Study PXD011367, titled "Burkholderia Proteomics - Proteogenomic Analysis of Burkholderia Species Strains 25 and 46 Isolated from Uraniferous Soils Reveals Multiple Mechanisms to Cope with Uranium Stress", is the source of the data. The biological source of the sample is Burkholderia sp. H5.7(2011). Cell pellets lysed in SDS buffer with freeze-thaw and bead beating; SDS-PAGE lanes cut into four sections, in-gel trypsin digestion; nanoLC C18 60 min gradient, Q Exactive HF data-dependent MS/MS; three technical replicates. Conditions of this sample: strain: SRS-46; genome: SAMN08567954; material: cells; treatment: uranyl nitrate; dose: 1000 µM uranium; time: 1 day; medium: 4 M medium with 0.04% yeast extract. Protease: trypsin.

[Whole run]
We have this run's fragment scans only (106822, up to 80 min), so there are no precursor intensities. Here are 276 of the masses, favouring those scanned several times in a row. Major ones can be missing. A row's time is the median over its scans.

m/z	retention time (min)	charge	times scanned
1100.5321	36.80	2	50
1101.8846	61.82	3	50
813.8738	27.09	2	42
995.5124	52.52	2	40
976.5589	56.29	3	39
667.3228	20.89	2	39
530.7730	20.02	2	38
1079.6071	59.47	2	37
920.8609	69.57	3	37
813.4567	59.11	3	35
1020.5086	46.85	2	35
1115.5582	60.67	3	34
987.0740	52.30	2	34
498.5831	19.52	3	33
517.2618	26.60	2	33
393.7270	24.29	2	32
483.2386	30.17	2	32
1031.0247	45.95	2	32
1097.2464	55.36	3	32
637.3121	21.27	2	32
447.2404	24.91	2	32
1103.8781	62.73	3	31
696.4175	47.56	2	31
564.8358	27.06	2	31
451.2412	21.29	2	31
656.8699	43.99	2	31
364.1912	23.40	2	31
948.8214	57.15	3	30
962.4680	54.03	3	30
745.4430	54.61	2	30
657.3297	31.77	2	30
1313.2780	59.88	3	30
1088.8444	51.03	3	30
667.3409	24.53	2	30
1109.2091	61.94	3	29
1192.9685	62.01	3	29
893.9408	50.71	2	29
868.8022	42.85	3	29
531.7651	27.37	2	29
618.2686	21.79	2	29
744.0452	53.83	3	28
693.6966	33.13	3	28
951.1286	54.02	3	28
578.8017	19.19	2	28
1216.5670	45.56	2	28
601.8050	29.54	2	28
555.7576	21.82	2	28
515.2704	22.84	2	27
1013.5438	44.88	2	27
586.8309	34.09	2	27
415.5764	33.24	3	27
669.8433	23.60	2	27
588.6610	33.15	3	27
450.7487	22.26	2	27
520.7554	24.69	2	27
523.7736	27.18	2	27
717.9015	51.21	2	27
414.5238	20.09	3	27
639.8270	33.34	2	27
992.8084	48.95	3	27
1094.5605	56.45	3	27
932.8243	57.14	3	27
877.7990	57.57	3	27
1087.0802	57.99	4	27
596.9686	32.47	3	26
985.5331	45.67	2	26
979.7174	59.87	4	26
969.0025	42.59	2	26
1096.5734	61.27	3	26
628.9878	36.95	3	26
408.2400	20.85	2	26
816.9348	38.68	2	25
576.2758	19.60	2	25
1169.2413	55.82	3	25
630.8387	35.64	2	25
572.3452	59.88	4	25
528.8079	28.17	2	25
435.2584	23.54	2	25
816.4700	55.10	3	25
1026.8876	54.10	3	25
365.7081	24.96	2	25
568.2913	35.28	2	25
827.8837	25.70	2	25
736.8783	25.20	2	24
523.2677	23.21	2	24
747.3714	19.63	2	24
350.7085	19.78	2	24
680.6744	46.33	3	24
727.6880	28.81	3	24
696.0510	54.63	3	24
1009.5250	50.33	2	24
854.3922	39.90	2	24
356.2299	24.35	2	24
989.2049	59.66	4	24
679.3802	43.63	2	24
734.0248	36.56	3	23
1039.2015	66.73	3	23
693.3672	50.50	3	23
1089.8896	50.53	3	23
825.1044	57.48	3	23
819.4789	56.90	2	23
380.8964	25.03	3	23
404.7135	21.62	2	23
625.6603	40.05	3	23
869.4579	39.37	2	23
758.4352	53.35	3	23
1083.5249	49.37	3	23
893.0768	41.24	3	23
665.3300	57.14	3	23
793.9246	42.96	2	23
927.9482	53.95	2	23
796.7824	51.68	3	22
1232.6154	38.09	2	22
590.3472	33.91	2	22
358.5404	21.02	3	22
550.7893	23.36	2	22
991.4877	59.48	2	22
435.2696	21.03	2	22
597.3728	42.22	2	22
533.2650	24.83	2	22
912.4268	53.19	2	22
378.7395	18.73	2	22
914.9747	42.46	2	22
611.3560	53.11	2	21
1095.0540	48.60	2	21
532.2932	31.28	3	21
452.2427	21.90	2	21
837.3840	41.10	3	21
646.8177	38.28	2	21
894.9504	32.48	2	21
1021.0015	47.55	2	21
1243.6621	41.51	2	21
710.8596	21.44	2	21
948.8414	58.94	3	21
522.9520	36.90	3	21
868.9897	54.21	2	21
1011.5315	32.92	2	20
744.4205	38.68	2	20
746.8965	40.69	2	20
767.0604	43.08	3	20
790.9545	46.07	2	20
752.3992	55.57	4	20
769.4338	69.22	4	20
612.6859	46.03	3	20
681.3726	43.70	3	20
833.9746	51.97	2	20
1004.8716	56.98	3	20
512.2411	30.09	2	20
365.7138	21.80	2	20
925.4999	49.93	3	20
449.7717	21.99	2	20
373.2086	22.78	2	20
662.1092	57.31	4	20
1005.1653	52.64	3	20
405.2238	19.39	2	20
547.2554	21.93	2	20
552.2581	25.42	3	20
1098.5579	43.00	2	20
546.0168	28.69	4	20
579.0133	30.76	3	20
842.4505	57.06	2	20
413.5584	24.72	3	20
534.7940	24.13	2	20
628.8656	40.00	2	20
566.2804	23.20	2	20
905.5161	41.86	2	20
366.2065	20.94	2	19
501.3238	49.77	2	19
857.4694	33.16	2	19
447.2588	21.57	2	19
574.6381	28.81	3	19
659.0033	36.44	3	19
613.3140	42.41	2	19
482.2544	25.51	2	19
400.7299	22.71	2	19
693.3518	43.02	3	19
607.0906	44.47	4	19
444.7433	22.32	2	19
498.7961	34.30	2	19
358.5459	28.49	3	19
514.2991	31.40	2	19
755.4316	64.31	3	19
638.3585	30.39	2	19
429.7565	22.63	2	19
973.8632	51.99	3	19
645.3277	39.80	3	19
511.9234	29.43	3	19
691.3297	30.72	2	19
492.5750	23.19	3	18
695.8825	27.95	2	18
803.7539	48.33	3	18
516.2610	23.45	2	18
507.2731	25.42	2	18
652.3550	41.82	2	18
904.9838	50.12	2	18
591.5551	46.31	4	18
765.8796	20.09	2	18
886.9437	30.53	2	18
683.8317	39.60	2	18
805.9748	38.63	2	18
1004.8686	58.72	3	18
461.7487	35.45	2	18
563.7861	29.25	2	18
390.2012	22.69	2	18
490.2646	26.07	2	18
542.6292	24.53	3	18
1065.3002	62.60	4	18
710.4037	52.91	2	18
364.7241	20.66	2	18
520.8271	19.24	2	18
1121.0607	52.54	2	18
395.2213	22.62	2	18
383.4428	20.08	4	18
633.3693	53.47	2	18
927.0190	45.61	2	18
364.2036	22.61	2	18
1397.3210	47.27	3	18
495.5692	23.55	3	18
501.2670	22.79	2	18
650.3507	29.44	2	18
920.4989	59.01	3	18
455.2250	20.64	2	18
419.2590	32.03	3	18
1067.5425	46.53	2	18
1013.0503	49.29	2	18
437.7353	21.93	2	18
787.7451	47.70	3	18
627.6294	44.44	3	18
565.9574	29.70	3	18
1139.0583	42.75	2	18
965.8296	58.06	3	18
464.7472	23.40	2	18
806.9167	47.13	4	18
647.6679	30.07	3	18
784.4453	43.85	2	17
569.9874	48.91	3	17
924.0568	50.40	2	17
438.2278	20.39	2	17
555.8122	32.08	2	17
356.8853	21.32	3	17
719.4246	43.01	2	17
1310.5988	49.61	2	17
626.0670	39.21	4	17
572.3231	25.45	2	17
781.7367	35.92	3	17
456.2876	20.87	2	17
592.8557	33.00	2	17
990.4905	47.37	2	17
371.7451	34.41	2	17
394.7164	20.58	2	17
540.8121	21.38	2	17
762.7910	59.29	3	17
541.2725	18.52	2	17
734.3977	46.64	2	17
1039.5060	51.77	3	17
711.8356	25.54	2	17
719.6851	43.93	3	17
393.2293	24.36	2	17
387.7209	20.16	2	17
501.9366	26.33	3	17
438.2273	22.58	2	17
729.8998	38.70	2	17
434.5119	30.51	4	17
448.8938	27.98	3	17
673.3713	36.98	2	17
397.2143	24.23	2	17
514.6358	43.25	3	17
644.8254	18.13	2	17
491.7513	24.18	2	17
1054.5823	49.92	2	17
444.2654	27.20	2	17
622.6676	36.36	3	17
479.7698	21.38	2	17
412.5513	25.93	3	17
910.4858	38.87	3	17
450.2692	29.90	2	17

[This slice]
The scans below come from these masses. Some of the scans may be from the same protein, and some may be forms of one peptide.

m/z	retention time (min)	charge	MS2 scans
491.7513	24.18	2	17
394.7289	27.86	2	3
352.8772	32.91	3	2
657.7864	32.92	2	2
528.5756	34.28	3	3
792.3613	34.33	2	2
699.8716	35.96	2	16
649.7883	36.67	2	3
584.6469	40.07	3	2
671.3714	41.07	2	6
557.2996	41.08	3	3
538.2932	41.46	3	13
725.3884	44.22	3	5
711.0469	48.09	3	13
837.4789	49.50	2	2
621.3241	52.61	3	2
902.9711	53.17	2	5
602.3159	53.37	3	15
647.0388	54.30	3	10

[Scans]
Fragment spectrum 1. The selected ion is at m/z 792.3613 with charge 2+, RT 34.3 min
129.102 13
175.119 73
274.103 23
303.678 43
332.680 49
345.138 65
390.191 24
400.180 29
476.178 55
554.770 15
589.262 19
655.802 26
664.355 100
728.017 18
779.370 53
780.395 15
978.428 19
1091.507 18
Identified fragments: 175.119 y1, 664.355 y5, 779.370 y6, 554.770 y9^2, 655.802 y11^2, 274.103 b3, 345.138 b4, 476.178 b5, 589.262 b6, 978.428 y8-NH3, 1091.507 y9-NH3
Suggested sequence: SGEAMITDDFGRER 0.99
Source protein: DNA-directed RNA polymerase subunit beta' (rpoC, A0A2S8I1R0, Burkholderia cepacia)

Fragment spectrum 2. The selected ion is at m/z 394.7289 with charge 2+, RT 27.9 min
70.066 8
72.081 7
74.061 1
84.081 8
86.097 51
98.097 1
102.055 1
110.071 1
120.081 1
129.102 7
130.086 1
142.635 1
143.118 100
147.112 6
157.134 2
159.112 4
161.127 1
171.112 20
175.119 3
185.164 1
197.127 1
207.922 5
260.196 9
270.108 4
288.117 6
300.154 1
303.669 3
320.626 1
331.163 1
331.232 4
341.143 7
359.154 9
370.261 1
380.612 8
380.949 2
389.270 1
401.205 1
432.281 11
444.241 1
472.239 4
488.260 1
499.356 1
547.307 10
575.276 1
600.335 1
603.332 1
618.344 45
Identified fragments: 147.112 y1, 260.196 y2, 331.232 y3, 432.281 y4, 547.307 y5, 618.344 y6, 171.112 b2, 129.102 y1-H2O, 130.086 y1-NH3, 600.335 y6-H2O, 143.118 a2, 270.108 int ADT-H2O, 288.117 int ADT, 300.154 int LAD, 359.154 int ADTA, 401.205 int LADT, 74.061 imm. T, 84.081 imm. K-NH3, 86.097 imm. L/I
Suggested sequence: GLADTALK 0.99
Source protein: DNA-directed RNA polymerase subunit beta' (rpoC, A0A2S8I1R0, Burkholderia cepacia)

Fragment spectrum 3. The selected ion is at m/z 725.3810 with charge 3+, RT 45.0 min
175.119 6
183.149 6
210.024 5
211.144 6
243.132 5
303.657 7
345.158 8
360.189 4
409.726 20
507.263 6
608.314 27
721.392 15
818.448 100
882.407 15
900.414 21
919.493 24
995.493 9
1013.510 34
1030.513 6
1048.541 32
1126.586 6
Identified fragments: 175.119 y1, 507.263 y4, 608.314 y5, 721.392 y6, 818.448 y7, 409.726 y7^2, 919.493 y8, 1048.541 y9, 345.158 b3, 900.414 b9, 1013.510 b10, 1126.586 b11, 1030.513 y9-H2O, 882.407 b9-H2O, 995.493 b10-H2O, 183.149 int PI-CO, 211.144 int PI, 243.132 int IE
Suggested sequence: [Carbamyl]-GLMAKPDGSIIETPITANFR 0.80
Source protein: DNA-directed RNA polymerase subunit beta' (rpoC, A0A2S8I1R0, Burkholderia cepacia), if the peptide is right

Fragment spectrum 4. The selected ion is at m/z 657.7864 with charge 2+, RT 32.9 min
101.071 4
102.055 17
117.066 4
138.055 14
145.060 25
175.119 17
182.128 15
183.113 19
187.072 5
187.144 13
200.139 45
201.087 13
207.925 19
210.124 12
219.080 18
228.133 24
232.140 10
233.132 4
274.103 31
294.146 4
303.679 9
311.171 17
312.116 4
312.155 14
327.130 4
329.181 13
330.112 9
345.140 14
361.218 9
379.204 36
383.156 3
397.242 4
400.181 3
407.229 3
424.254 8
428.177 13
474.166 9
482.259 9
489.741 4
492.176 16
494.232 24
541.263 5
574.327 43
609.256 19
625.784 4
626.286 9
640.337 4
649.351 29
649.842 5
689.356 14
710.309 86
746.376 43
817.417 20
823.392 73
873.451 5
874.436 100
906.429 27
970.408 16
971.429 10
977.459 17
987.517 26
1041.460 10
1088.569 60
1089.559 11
Against scan 1, the neutral mass is about 269.15 Da lighter. Recurring here: scan 1's b3, b4 and y1.
Identified fragments: 175.119 y1, 232.140 y2, 379.204 y3, 494.232 y4, 609.256 y5, 710.309 y6, 823.392 y7, 1041.460 y9, 145.060 b2, 274.103 b3, 345.140 b4, 492.176 b5, 906.429 y8-CH4SO, 977.459 y9-CH4SO, 327.130 b4-H2O, 428.177 b5-CH4SO, 474.166 b5-H2O, 541.263 b6-CH4SO, 117.066 a2, 625.784 prec-CH4SO^2, 102.055 imm. E
Suggested sequence: SGEAM[Oxidation]ITDDFGR 0.99
Source protein: DNA-directed RNA polymerase subunit beta' (rpoC, A0A2S8I1R0, Burkholderia cepacia)

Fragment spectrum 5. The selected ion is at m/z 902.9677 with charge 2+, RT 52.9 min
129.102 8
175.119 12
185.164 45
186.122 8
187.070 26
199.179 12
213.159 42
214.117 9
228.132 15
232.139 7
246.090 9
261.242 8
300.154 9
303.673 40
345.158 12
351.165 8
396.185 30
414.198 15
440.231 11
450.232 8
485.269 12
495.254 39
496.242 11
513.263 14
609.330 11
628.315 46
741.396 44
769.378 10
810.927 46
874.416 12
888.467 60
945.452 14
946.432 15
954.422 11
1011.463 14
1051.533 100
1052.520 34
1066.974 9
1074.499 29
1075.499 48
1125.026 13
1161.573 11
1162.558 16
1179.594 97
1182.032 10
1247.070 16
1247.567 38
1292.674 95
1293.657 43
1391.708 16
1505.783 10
Identified fragments: 175.119 y1, 440.231 y4, 628.315 y6, 741.396 y7, 888.467 y8, 1051.533 y9, 1179.594 y10, 1292.674 y11, 1505.783 y13, 187.070 b2, 300.154 b3, 414.198 b4, 513.263 b5, 1161.573 y10-H2O, 1162.558 y10-NH3, 396.185 b4-H2O, 495.254 b5-H2O, 496.242 b5-NH3, 609.330 b6-NH3, 485.269 a5, 185.164 int VL-CO, 186.122 int NV-CO, 213.159 int VL, 214.117 int NV, 228.132 int LN
Suggested sequence: EGLNVLQYFISTHGAR 0.99
Source protein: DNA-directed RNA polymerase subunit beta' (rpoC, A0A2S8I1R0, Burkholderia cepacia)

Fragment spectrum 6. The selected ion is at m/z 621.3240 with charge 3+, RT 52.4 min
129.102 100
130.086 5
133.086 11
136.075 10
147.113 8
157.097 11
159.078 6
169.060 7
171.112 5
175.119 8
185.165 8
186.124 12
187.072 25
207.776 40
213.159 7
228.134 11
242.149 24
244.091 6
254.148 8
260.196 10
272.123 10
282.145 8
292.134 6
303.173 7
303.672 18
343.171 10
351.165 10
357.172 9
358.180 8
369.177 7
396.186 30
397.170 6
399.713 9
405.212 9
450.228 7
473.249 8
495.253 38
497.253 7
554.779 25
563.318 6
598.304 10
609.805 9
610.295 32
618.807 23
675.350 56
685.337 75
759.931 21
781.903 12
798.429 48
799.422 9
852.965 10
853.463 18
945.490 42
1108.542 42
Against scan 5, this peptide measures about 57.03 Da heavier. Shared peaks include scan 5's b2 and y1. Moved by the same mass: scan 5's y4 to 497.253, y6 to 685.337, y7 to 798.429, y8 to 945.490, y9 to 1108.542.
Identified fragments: 175.119 y1, 303.173 y3, 497.253 y4, 598.304 y5, 685.337 y6, 343.171 y6^2, 798.429 y7, 399.713 y7^2, 945.490 y8, 473.249 y8^2, 1108.542 y9, 554.779 y9^2, 618.807 y10^2, 675.350 y11^2, 781.903 y13^2, 187.072 b2, 609.805 y10-H2O^2, 610.295 y10-NH3^2, 169.060 b2-H2O, 282.145 b3-H2O, 396.186 b4-H2O, 397.170 b4-NH3, 495.253 b5-H2O, 159.078 a2, 171.112 int GL, 185.165 int VL-CO, 213.159 int VL, 228.134 int LN, 242.149 int LQ, 405.212 int LQY, 136.075 imm. Y
Suggested sequence: EGLNVLQYFISTH[Carbamidomethyl]GAR 0.75
Source protein: DNA-directed RNA polymerase subunit beta' (rpoC, A0A2S8I1R0, Burkholderia cepacia), if the peptide is right

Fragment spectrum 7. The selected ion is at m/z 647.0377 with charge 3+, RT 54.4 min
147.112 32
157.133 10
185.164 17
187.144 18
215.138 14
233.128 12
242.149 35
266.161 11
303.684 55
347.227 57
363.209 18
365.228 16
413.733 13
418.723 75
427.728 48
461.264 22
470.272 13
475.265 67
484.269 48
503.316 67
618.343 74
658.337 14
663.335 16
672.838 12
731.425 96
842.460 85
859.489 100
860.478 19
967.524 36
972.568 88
Identified fragments: nothing assigned
Suggested sequence: unassigned

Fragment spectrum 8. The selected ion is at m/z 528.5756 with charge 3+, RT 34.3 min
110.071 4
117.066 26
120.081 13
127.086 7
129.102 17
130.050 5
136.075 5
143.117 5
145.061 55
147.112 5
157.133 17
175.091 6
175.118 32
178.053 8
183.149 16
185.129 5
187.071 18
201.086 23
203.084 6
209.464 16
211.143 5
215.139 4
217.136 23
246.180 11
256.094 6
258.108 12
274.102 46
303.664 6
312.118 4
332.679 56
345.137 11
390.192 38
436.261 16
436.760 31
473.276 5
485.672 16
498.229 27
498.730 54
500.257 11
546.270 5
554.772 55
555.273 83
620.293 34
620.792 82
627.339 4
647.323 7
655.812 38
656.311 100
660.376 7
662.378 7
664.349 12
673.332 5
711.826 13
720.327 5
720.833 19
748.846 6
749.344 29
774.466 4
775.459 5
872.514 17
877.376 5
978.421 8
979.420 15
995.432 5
The same neutral mass as scan 1, at another charge and at about the same time. Shared peaks include scan 1's b3, b4, y1, y5, y9^2 and y11^2.
Identified fragments: 175.118 y1, 664.349 y5, 332.679 y5^2, 390.192 y6^2, 498.229 y8^2, 554.772 y9^2, 620.293 y10^2, 655.812 y11^2, 720.327 y12^2, 748.846 y13^2, 145.061 b2, 274.102 b3, 345.137 b4, 500.257 y4-NH3, 647.323 y5-NH3, 877.376 y7-NH3, 978.421 y8-NH3, 711.826 y12-NH3^2, 256.094 b3-H2O, 117.066 a2, 175.091 int AM-CO, 187.071 int GE, 201.086 int EA, 203.084 int AM, 215.139 int IT, 258.108 int GEA, 120.081 imm. F
Suggested sequence: SGEAMITDDFGRER 0.99
Source protein: DNA-directed RNA polymerase subunit beta' (rpoC, A0A2S8I1R0, Burkholderia cepacia)

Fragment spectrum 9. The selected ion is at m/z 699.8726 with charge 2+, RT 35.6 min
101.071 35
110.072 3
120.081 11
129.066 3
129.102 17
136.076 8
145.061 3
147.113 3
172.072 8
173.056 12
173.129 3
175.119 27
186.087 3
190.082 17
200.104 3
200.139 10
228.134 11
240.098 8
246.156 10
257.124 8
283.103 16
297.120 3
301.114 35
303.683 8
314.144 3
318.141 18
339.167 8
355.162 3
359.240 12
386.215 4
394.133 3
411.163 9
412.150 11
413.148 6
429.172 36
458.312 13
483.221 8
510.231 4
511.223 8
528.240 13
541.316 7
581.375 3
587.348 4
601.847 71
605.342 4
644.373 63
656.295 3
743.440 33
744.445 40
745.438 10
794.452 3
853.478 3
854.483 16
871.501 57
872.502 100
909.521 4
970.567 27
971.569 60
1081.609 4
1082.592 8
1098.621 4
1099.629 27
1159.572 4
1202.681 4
Identified fragments: 175.119 y1, 246.156 y2, 359.240 y3, 458.312 y4, 587.348 y5, 644.373 y6, 743.440 y7, 871.501 y8, 970.567 y9, 1098.621 y10, 173.056 b2, 301.114 b3, 429.172 b4, 528.240 b5, 656.295 b6, 1081.609 y10-NH3, 283.103 b3-H2O, 411.163 b4-H2O, 412.150 b4-NH3, 510.231 b5-H2O, 145.061 a2, 186.087 int GQ, 200.139 int QV-CO, 228.134 int QV, 257.124 int QQ, 314.144 int GQQ, 101.071 imm. Q
Suggested sequence: DGQQVQVGEVLAR 0.99
Source protein: DNA-directed RNA polymerase subunit beta' (rpoC, A0A2S8I1R0, Burkholderia cepacia)

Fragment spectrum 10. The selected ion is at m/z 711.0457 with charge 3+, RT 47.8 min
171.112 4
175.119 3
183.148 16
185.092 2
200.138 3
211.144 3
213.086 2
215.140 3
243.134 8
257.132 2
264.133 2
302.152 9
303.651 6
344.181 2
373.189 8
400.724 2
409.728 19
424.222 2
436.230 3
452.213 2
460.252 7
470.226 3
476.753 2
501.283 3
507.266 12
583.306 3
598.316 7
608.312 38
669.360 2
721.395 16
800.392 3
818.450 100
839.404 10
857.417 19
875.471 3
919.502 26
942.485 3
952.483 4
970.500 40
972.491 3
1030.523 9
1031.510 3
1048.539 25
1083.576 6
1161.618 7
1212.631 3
Identified fragments: 175.119 y1, 436.230 y3, 507.266 y4, 608.312 y5, 721.395 y6, 818.450 y7, 409.728 y7^2, 919.502 y8, 460.252 y8^2, 1048.539 y9, 1161.618 y10, 171.112 b2, 302.152 b3, 373.189 b4, 501.283 b5, 857.417 b9, 970.500 b10, 1083.576 b11, 1212.631 b12, 400.724 y7-H2O^2, 1030.523 y9-H2O, 1031.510 y9-NH3, 972.491 y18-NH3^2, 839.404 b9-H2O, 952.483 b10-H2O, 476.753 b10-H2O^2, 183.148 int PI-CO, 185.092 int PD-CO, 200.138 int AK, 211.144 int PI, 213.086 int PD, 215.140 int IT, 243.134 int IE, 344.181 int IET, 470.226 int PDGSI, 583.306 int PDGSII
Suggested sequence: GLMAKPDGSIIETPITANFR 0.99
Source protein: DNA-directed RNA polymerase subunit beta' (rpoC, A0A2S8I1R0, Burkholderia cepacia)

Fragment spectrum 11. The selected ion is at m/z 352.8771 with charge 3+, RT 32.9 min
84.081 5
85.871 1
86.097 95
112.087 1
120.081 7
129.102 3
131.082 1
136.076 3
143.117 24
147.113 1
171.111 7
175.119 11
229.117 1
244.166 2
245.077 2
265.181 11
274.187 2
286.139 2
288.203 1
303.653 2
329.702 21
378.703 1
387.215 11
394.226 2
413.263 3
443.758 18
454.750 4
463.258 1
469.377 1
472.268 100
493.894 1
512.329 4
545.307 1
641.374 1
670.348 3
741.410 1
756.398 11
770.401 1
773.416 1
Identified fragments: 175.119 y1, 274.187 y2, 265.181 y4^2, 329.702 y5^2, 387.215 y6^2, 443.758 y7^2, 472.268 y8^2, 171.111 b2, 413.263 y3-NH3, 512.329 y4-NH3, 641.374 y5-NH3, 756.398 y6-NH3, 378.703 y6-NH3^2, 463.258 y8-H2O^2, 143.117 a2, 229.117 int ID, 245.077 int DE, 286.139 int GID, 86.097 imm. L/I, 112.087 imm. R-NH3
Suggested sequence: LGIDEVRVR 0.99
Source protein: DNA-directed RNA polymerase subunit beta' (rpoC, A0A2S8I1R0, Burkholderia cepacia)

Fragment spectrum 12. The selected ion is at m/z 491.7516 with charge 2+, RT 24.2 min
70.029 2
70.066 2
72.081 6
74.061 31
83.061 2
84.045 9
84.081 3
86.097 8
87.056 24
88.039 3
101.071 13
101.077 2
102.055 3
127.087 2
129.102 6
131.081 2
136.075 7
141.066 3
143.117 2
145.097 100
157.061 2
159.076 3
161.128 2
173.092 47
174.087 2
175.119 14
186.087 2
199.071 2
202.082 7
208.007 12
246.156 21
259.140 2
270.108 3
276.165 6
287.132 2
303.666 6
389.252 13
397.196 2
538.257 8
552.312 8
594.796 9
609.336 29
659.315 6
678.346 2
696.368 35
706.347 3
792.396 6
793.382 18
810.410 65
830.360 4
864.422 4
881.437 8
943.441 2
Identified fragments: 175.119 y1, 276.165 y2, 389.252 y3, 552.312 y4, 609.336 y5, 696.368 y6, 810.410 y7, 881.437 y8, 173.092 b2, 287.132 b3, 792.396 y7-H2O, 793.382 y7-NH3, 397.196 y7-NH3^2, 864.422 y8-NH3, 270.108 b3-NH3, 74.061 a1, 145.097 a2, 259.140 a3, 174.087 int NS-CO, 186.087 int AN, 202.082 int NS, 86.097 imm. L/I, 87.056 imm. N, 136.075 imm. Y
Suggested sequence: TANSGYLTR 0.99
Source protein: DNA-directed RNA polymerase subunit beta' (rpoC, A0A2S8I1R0, Burkholderia cepacia)

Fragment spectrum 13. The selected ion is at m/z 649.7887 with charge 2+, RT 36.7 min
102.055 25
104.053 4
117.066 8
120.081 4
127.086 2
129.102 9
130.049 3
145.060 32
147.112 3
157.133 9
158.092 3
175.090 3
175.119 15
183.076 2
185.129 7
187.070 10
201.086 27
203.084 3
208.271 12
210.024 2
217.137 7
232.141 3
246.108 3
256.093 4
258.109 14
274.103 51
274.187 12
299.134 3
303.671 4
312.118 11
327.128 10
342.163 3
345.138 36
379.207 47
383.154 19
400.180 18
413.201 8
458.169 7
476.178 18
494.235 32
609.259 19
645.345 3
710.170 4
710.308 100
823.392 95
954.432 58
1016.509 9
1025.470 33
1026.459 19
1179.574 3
Compared with scan 4, this peptide measures about 16.00 Da lighter. Recurring here: that scan's b4, y1, y2, y3, y4, y5, y6 and y7. Moved by the same mass: scan 4's b5 to 476.178, y9 to 1025.470.
Identified fragments: 175.119 y1, 232.141 y2, 379.207 y3, 494.235 y4, 609.259 y5, 710.308 y6, 823.392 y7, 954.432 y8, 1025.470 y9, 145.060 b2, 274.103 b3, 345.138 b4, 476.178 b5, 158.092 y1-NH3, 256.093 b3-H2O, 327.128 b4-H2O, 458.169 b5-H2O, 117.066 a2, 246.108 a3, 175.090 int AM-CO, 183.076 int EA-H2O, 187.070 int GE, 201.086 int EA, 203.084 int AM, 258.109 int GEA, 102.055 imm. E, 104.053 imm. M, 120.081 imm. F
Suggested sequence: SGEAMITDDFGR 0.99
Source protein: DNA-directed RNA polymerase subunit beta' (rpoC, A0A2S8I1R0, Burkholderia cepacia)

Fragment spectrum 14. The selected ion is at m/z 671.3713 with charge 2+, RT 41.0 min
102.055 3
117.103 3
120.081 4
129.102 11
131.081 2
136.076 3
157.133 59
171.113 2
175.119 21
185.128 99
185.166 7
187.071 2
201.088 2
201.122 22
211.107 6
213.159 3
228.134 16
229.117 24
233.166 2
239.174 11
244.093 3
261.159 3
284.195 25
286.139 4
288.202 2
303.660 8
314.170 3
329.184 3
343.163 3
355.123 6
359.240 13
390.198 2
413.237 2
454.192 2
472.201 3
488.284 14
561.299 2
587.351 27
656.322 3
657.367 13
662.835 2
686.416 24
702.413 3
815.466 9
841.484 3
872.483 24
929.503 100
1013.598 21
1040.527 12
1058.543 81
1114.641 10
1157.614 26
Identified fragments: 175.119 y1, 288.202 y2, 359.240 y3, 488.284 y4, 587.351 y5, 686.416 y6, 815.466 y7, 872.483 y8, 929.503 y9, 1058.543 y10, 1157.614 y11, 185.128 b2, 284.195 b3, 413.237 b4, 656.322 b7, 1040.527 y10-H2O, 157.133 a2, 185.166 int LV-CO, 187.071 int EG, 201.088 int EA, 201.122 int VE-CO, 211.107 int VE-H2O, 213.159 int LV, 229.117 int VE, 244.093 int EGG, 286.139 int VEG, 314.170 int EAL, 343.163 int VEGG, 102.055 imm. E
Suggested sequence: ALVEGGEVVEALR 0.99
Source protein: DNA-directed RNA polymerase subunit beta' (rpoC, A0A2S8I1R0, Burkholderia cepacia)
Further peaks fit a co-eluting peptide: VQTPTLSIVVER/2 at m/z 671.39, with 228.134 b2, 329.184 b3, 702.413 y6, 1013.598 y9, 1114.641 y10

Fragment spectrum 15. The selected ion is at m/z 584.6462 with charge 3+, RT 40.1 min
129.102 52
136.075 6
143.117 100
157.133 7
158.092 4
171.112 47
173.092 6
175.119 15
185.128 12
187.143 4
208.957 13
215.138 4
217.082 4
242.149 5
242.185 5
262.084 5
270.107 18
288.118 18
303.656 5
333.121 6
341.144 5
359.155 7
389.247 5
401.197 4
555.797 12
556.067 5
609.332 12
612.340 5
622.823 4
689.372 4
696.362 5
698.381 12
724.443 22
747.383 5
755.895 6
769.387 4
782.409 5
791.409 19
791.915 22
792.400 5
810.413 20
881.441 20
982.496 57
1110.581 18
Against scan 12, this peptide measures about 769.43 Da heavier. Recurring here: scan 12's y1, y3, y5, y6, y7 and y8.
Identified fragments: 175.119 y1, 389.247 y3, 609.332 y5, 696.362 y6, 810.413 y7, 881.441 y8, 982.496 y9, 1110.581 y10, 555.797 y10^2, 612.340 y11^2, 698.381 y13^2, 755.895 y14^2, 791.409 y15^2, 171.112 b2, 242.149 b3, 158.092 y1-NH3, 792.400 y7-H2O, 689.372 y13-H2O^2, 747.383 y14-NH3^2, 782.409 y15-H2O^2, 143.117 a2, 157.133 int LA-CO, 173.092 int TA, 185.128 int LA, 187.143 int LT-CO, 215.138 int LT, 217.082 int DT, 242.185 int LK, 270.107 int ADT-H2O, 288.118 int ADT, 359.155 int ADTA, 136.075 imm. Y, 791.915 y15^2 isotope
Suggested sequence: GLADTALKTANSGYLTR 0.99
Source protein: DNA-directed RNA polymerase subunit beta' (rpoC, A0A2S8I1R0, Burkholderia cepacia)

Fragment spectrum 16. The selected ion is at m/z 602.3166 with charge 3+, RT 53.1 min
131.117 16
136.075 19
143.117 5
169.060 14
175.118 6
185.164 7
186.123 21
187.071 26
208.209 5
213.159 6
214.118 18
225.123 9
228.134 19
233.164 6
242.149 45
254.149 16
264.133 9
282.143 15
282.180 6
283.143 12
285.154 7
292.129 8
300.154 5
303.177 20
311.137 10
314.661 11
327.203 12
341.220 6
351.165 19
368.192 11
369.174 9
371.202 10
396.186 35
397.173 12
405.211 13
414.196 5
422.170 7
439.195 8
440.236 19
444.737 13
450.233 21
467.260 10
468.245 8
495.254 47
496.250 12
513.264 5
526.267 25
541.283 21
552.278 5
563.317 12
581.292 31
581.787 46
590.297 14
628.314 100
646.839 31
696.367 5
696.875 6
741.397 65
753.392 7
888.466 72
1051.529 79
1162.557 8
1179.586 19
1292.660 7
Same neutral mass as scan 5, at another charge and at about the same time. The peaks in common include scan 5's y1, y4, y6, y7, y8, y9, y10 and y11.
Identified fragments: 175.118 y1, 303.177 y3, 440.236 y4, 541.283 y5, 628.314 y6, 314.661 y6^2, 741.397 y7, 371.202 y7^2, 888.466 y8, 444.737 y8^2, 1051.529 y9, 526.267 y9^2, 1179.586 y10, 590.297 y10^2, 1292.660 y11, 646.839 y11^2, 696.367 y12^2, 753.392 y13^2, 187.071 b2, 300.154 b3, 414.196 b4, 513.264 b5, 1162.557 y10-NH3, 581.292 y10-H2O^2, 581.787 y10-NH3^2, 169.060 b2-H2O, 282.143 b3-H2O, 396.186 b4-H2O, 397.173 b4-NH3, 495.254 b5-H2O, 185.164 int VL-CO, 186.123 int NV-CO, 213.159 int VL, 214.118 int NV, 228.134 int LN, 242.149 int LQ, 264.133 int QY-CO, 283.143 int YF-CO, 285.154 int GLN, 292.129 int QY, 311.137 int YF, 327.203 int LNV, 341.220 int VLQ, 405.211 int LQY, 439.195 int QYF, 552.278 int LQYF, 136.075 imm. Y, 696.875 y12^2 isotope
Suggested sequence: EGLNVLQYFISTHGAR 0.99
Source protein: DNA-directed RNA polymerase subunit beta' (rpoC, A0A2S8I1R0, Burkholderia cepacia)

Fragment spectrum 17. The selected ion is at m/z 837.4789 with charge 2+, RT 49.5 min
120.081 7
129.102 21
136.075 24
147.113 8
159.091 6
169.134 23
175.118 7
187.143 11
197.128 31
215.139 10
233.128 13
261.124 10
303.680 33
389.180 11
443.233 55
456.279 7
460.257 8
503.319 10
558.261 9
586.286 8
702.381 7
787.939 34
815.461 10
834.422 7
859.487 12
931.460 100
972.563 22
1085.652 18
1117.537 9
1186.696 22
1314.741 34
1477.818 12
Identified fragments: nothing assigned
Suggested sequence: no confident match

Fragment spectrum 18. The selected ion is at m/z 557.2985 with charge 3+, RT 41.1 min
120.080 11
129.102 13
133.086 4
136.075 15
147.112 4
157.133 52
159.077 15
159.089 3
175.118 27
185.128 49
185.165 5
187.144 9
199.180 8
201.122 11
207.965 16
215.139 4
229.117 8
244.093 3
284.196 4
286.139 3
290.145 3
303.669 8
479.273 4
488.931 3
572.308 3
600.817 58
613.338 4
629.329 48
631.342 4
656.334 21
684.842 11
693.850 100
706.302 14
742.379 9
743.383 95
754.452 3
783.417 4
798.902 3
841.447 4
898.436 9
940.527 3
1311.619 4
Relative to scan 14, the neutral mass is about 328.15 Da heavier. Shared peaks include scan 14's b2, b3 and y1.
Identified fragments: 175.118 y1, 290.145 y2, 479.273 y8^2, 572.308 y9^2, 600.817 y10^2, 629.329 y11^2, 693.850 y12^2, 743.383 y13^2, 185.128 b2, 284.196 b3, 613.338 y5-NH3, 742.379 y6-NH3, 841.447 y7-NH3, 940.527 y8-NH3, 684.842 y12-H2O^2, 157.133 a2, 201.122 int VE-CO, 229.117 int VE, 244.093 int GE[Carbamidomethyl], 286.139 int E[Carbamidomethyl]V
Suggested sequence: ALVEGGE[Carbamidomethyl]VVEALRDR 0.75
Source protein: DNA-directed RNA polymerase subunit beta' (rpoC, A0A2S8I1R0, Burkholderia cepacia), if the peptide is right

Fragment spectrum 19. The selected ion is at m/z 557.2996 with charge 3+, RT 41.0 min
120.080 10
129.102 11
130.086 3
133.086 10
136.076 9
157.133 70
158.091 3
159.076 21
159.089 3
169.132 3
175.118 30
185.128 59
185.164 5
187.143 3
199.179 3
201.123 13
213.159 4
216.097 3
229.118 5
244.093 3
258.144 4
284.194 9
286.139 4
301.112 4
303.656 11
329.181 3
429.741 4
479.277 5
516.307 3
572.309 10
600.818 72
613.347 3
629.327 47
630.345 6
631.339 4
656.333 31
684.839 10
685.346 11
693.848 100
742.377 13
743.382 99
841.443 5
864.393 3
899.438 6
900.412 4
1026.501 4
Compared with scan 14, this peptide measures about 328.15 Da heavier. The peaks in common include that scan's b2, b3 and y1.
Identified fragments: 175.118 y1, 429.741 y7^2, 479.277 y8^2, 572.309 y9^2, 600.818 y10^2, 629.327 y11^2, 693.848 y12^2, 743.382 y13^2, 185.128 b2, 284.194 b3, 158.091 y1-NH3, 742.377 y6-NH3, 841.443 y7-NH3, 684.839 y12-H2O^2, 157.133 a2, 185.164 int LV-CO, 201.123 int VE-CO, 213.159 int LV, 216.097 int GE[Carbamidomethyl]-CO, 229.118 int VE, 244.093 int GE[Carbamidomethyl], 258.144 int E[Carbamidomethyl]V-CO, 286.139 int E[Carbamidomethyl]V, 301.112 int GGE[Carbamidomethyl], 685.346 y12-H2O^2 isotope
Suggested sequence: ALVEGGE[Carbamidomethyl]VVEALRDR 0.70
Source protein: DNA-directed RNA polymerase subunit beta' (rpoC, A0A2S8I1R0, Burkholderia cepacia), if the peptide is right

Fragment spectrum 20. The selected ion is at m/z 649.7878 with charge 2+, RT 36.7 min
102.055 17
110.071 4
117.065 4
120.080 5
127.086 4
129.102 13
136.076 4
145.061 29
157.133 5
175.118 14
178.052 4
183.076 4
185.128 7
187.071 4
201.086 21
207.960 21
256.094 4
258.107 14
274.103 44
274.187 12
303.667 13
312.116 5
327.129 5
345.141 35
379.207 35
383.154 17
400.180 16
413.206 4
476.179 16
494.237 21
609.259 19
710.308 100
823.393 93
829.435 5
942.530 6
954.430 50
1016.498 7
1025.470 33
The same precursor as scan 13 and at about the same time. Recurring here: scan 13's y1, y3, y4, y5, y6, y7, y8 and y9.
Identified fragments: 175.118 y1, 379.207 y3, 494.237 y4, 609.259 y5, 710.308 y6, 823.393 y7, 954.430 y8, 1025.470 y9, 145.061 b2, 274.103 b3, 345.141 b4, 476.179 b5, 256.094 b3-H2O, 327.129 b4-H2O, 117.065 a2, 183.076 int EA-H2O, 187.071 int GE, 201.086 int EA, 258.107 int GEA, 102.055 imm. E, 120.080 imm. F
Suggested sequence: SGEAMITDDFGR 0.99
Source protein: DNA-directed RNA polymerase subunit beta' (rpoC, A0A2S8I1R0, Burkholderia cepacia)

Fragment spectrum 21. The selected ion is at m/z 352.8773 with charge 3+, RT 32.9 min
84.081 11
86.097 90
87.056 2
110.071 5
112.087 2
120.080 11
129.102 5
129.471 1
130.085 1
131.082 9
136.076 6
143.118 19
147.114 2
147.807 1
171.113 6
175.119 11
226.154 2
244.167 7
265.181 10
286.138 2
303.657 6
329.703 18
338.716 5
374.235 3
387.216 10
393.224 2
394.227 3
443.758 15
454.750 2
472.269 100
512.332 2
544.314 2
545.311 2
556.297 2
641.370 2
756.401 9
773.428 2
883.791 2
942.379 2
Same precursor as scan 11 and at about the same time. Shared peaks include that scan's b2, y1, y4^2, y5^2, y6^2, y7^2 and y8^2.
Identified fragments: 175.119 y1, 265.181 y4^2, 329.703 y5^2, 773.428 y6, 387.216 y6^2, 443.758 y7^2, 472.269 y8^2, 171.113 b2, 512.332 y4-NH3, 641.370 y5-NH3, 756.401 y6-NH3, 143.118 a2, 286.138 int GID, 86.097 imm. L/I, 112.087 imm. R-NH3
Suggested sequence: LGIDEVRVR 0.99
Source protein: DNA-directed RNA polymerase subunit beta' (rpoC, A0A2S8I1R0, Burkholderia cepacia)

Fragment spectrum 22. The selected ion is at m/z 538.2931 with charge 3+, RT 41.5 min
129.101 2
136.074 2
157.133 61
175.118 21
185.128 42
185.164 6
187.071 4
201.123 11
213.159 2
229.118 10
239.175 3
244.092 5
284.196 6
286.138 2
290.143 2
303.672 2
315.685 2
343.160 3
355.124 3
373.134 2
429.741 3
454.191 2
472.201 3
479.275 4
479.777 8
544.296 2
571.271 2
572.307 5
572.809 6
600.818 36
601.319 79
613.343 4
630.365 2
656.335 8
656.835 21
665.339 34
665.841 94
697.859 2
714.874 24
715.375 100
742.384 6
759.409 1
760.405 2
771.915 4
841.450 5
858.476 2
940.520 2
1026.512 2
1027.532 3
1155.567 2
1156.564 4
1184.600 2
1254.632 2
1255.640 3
Against scan 14, the neutral mass is about 271.13 Da heavier. Shared peaks include that scan's b2, b3 and y1. Moved by the same mass: that scan's y3 to 630.365 (y5 here), y4 to 759.409 (y6 here), y5 to 858.476 (y7 here).
Identified fragments: 175.118 y1, 290.143 y2, 630.365 y5, 315.685 y5^2, 759.409 y6, 858.476 y7, 429.741 y7^2, 479.275 y8^2, 572.307 y10^2, 600.818 y11^2, 665.339 y12^2, 714.874 y13^2, 185.128 b2, 284.196 b3, 613.343 y5-NH3, 742.384 y6-NH3, 841.450 y7-NH3, 940.520 y8-NH3, 157.133 a2, 185.164 int LV-CO, 187.071 int EG, 201.123 int VE-CO, 213.159 int LV, 229.118 int VE, 244.092 int EGG, 286.138 int VEG, 343.160 int VEGG, 373.134 int EGGE, 572.809 y10^2 isotope
Suggested sequence: ALVEGGEVVEALRDR 0.99
Source protein: DNA-directed RNA polymerase subunit beta' (rpoC, A0A2S8I1R0, Burkholderia cepacia)

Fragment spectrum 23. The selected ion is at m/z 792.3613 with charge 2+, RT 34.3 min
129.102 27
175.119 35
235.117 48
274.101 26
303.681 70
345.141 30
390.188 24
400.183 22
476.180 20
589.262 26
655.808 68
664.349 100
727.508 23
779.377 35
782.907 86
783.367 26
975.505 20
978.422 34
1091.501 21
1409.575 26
The same precursor as scan 1 and at about the same time. Shared peaks include scan 1's b3, b4, b5, b6, y1, y5, y6 and y11^2.
Identified fragments: 175.119 y1, 664.349 y5, 779.377 y6, 655.808 y11^2, 274.101 b3, 345.141 b4, 476.180 b5, 589.262 b6, 1409.575 b13, 978.422 y8-NH3, 1091.501 y9-NH3
Suggested sequence: SGEAMITDDFGRER 0.99
Source protein: DNA-directed RNA polymerase subunit beta' (rpoC, A0A2S8I1R0, Burkholderia cepacia)

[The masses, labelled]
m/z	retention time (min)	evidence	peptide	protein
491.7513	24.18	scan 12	TANSGYLTR	rpoC
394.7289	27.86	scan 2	GLADTALK	rpoC
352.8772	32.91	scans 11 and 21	LGIDEVRVR	rpoC
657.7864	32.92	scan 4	SGEAM[Oxidation]ITDDFGR	rpoC
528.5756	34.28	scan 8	SGEAMITDDFGRER	rpoC
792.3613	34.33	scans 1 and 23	SGEAMITDDFGRER	rpoC
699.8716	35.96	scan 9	DGQQVQVGEVLAR	rpoC
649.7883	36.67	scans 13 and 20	SGEAMITDDFGR	rpoC
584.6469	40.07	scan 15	GLADTALKTANSGYLTR	rpoC
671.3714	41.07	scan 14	ALVEGGEVVEALR	rpoC
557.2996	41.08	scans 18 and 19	ALVEGGE[Carbamidomethyl]VVEALRDR (uncertain)	rpoC, if the peptide is right
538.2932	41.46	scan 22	ALVEGGEVVEALRDR	rpoC
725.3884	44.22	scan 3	[Carbamyl]-GLMAKPDGSIIETPITANFR (uncertain)	rpoC, if the peptide is right
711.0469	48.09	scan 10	GLMAKPDGSIIETPITANFR	rpoC
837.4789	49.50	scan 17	no label	-
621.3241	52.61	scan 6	EGLNVLQYFISTH[Carbamidomethyl]GAR (uncertain)	rpoC, if the peptide is right
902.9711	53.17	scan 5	EGLNVLQYFISTHGAR	rpoC
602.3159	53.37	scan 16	EGLNVLQYFISTHGAR	rpoC
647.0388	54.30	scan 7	no label	-

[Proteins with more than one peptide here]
- Scans 1, 2, 4, 5, 8, 9, 10, 11, 12, 13, 14, 15, 16, 20, 21, 22 and 23: 11 peptides of DNA-directed RNA polymerase subunit beta' (rpoC, A0A2S8I1R0, Burkholderia cepacia). These scans cover residues 750-785, 787-803, 829-843, 880-888, 985-998 and 1118-1130 of its 1415 residues. Scans 3, 6, 18 and 19 may belong here too.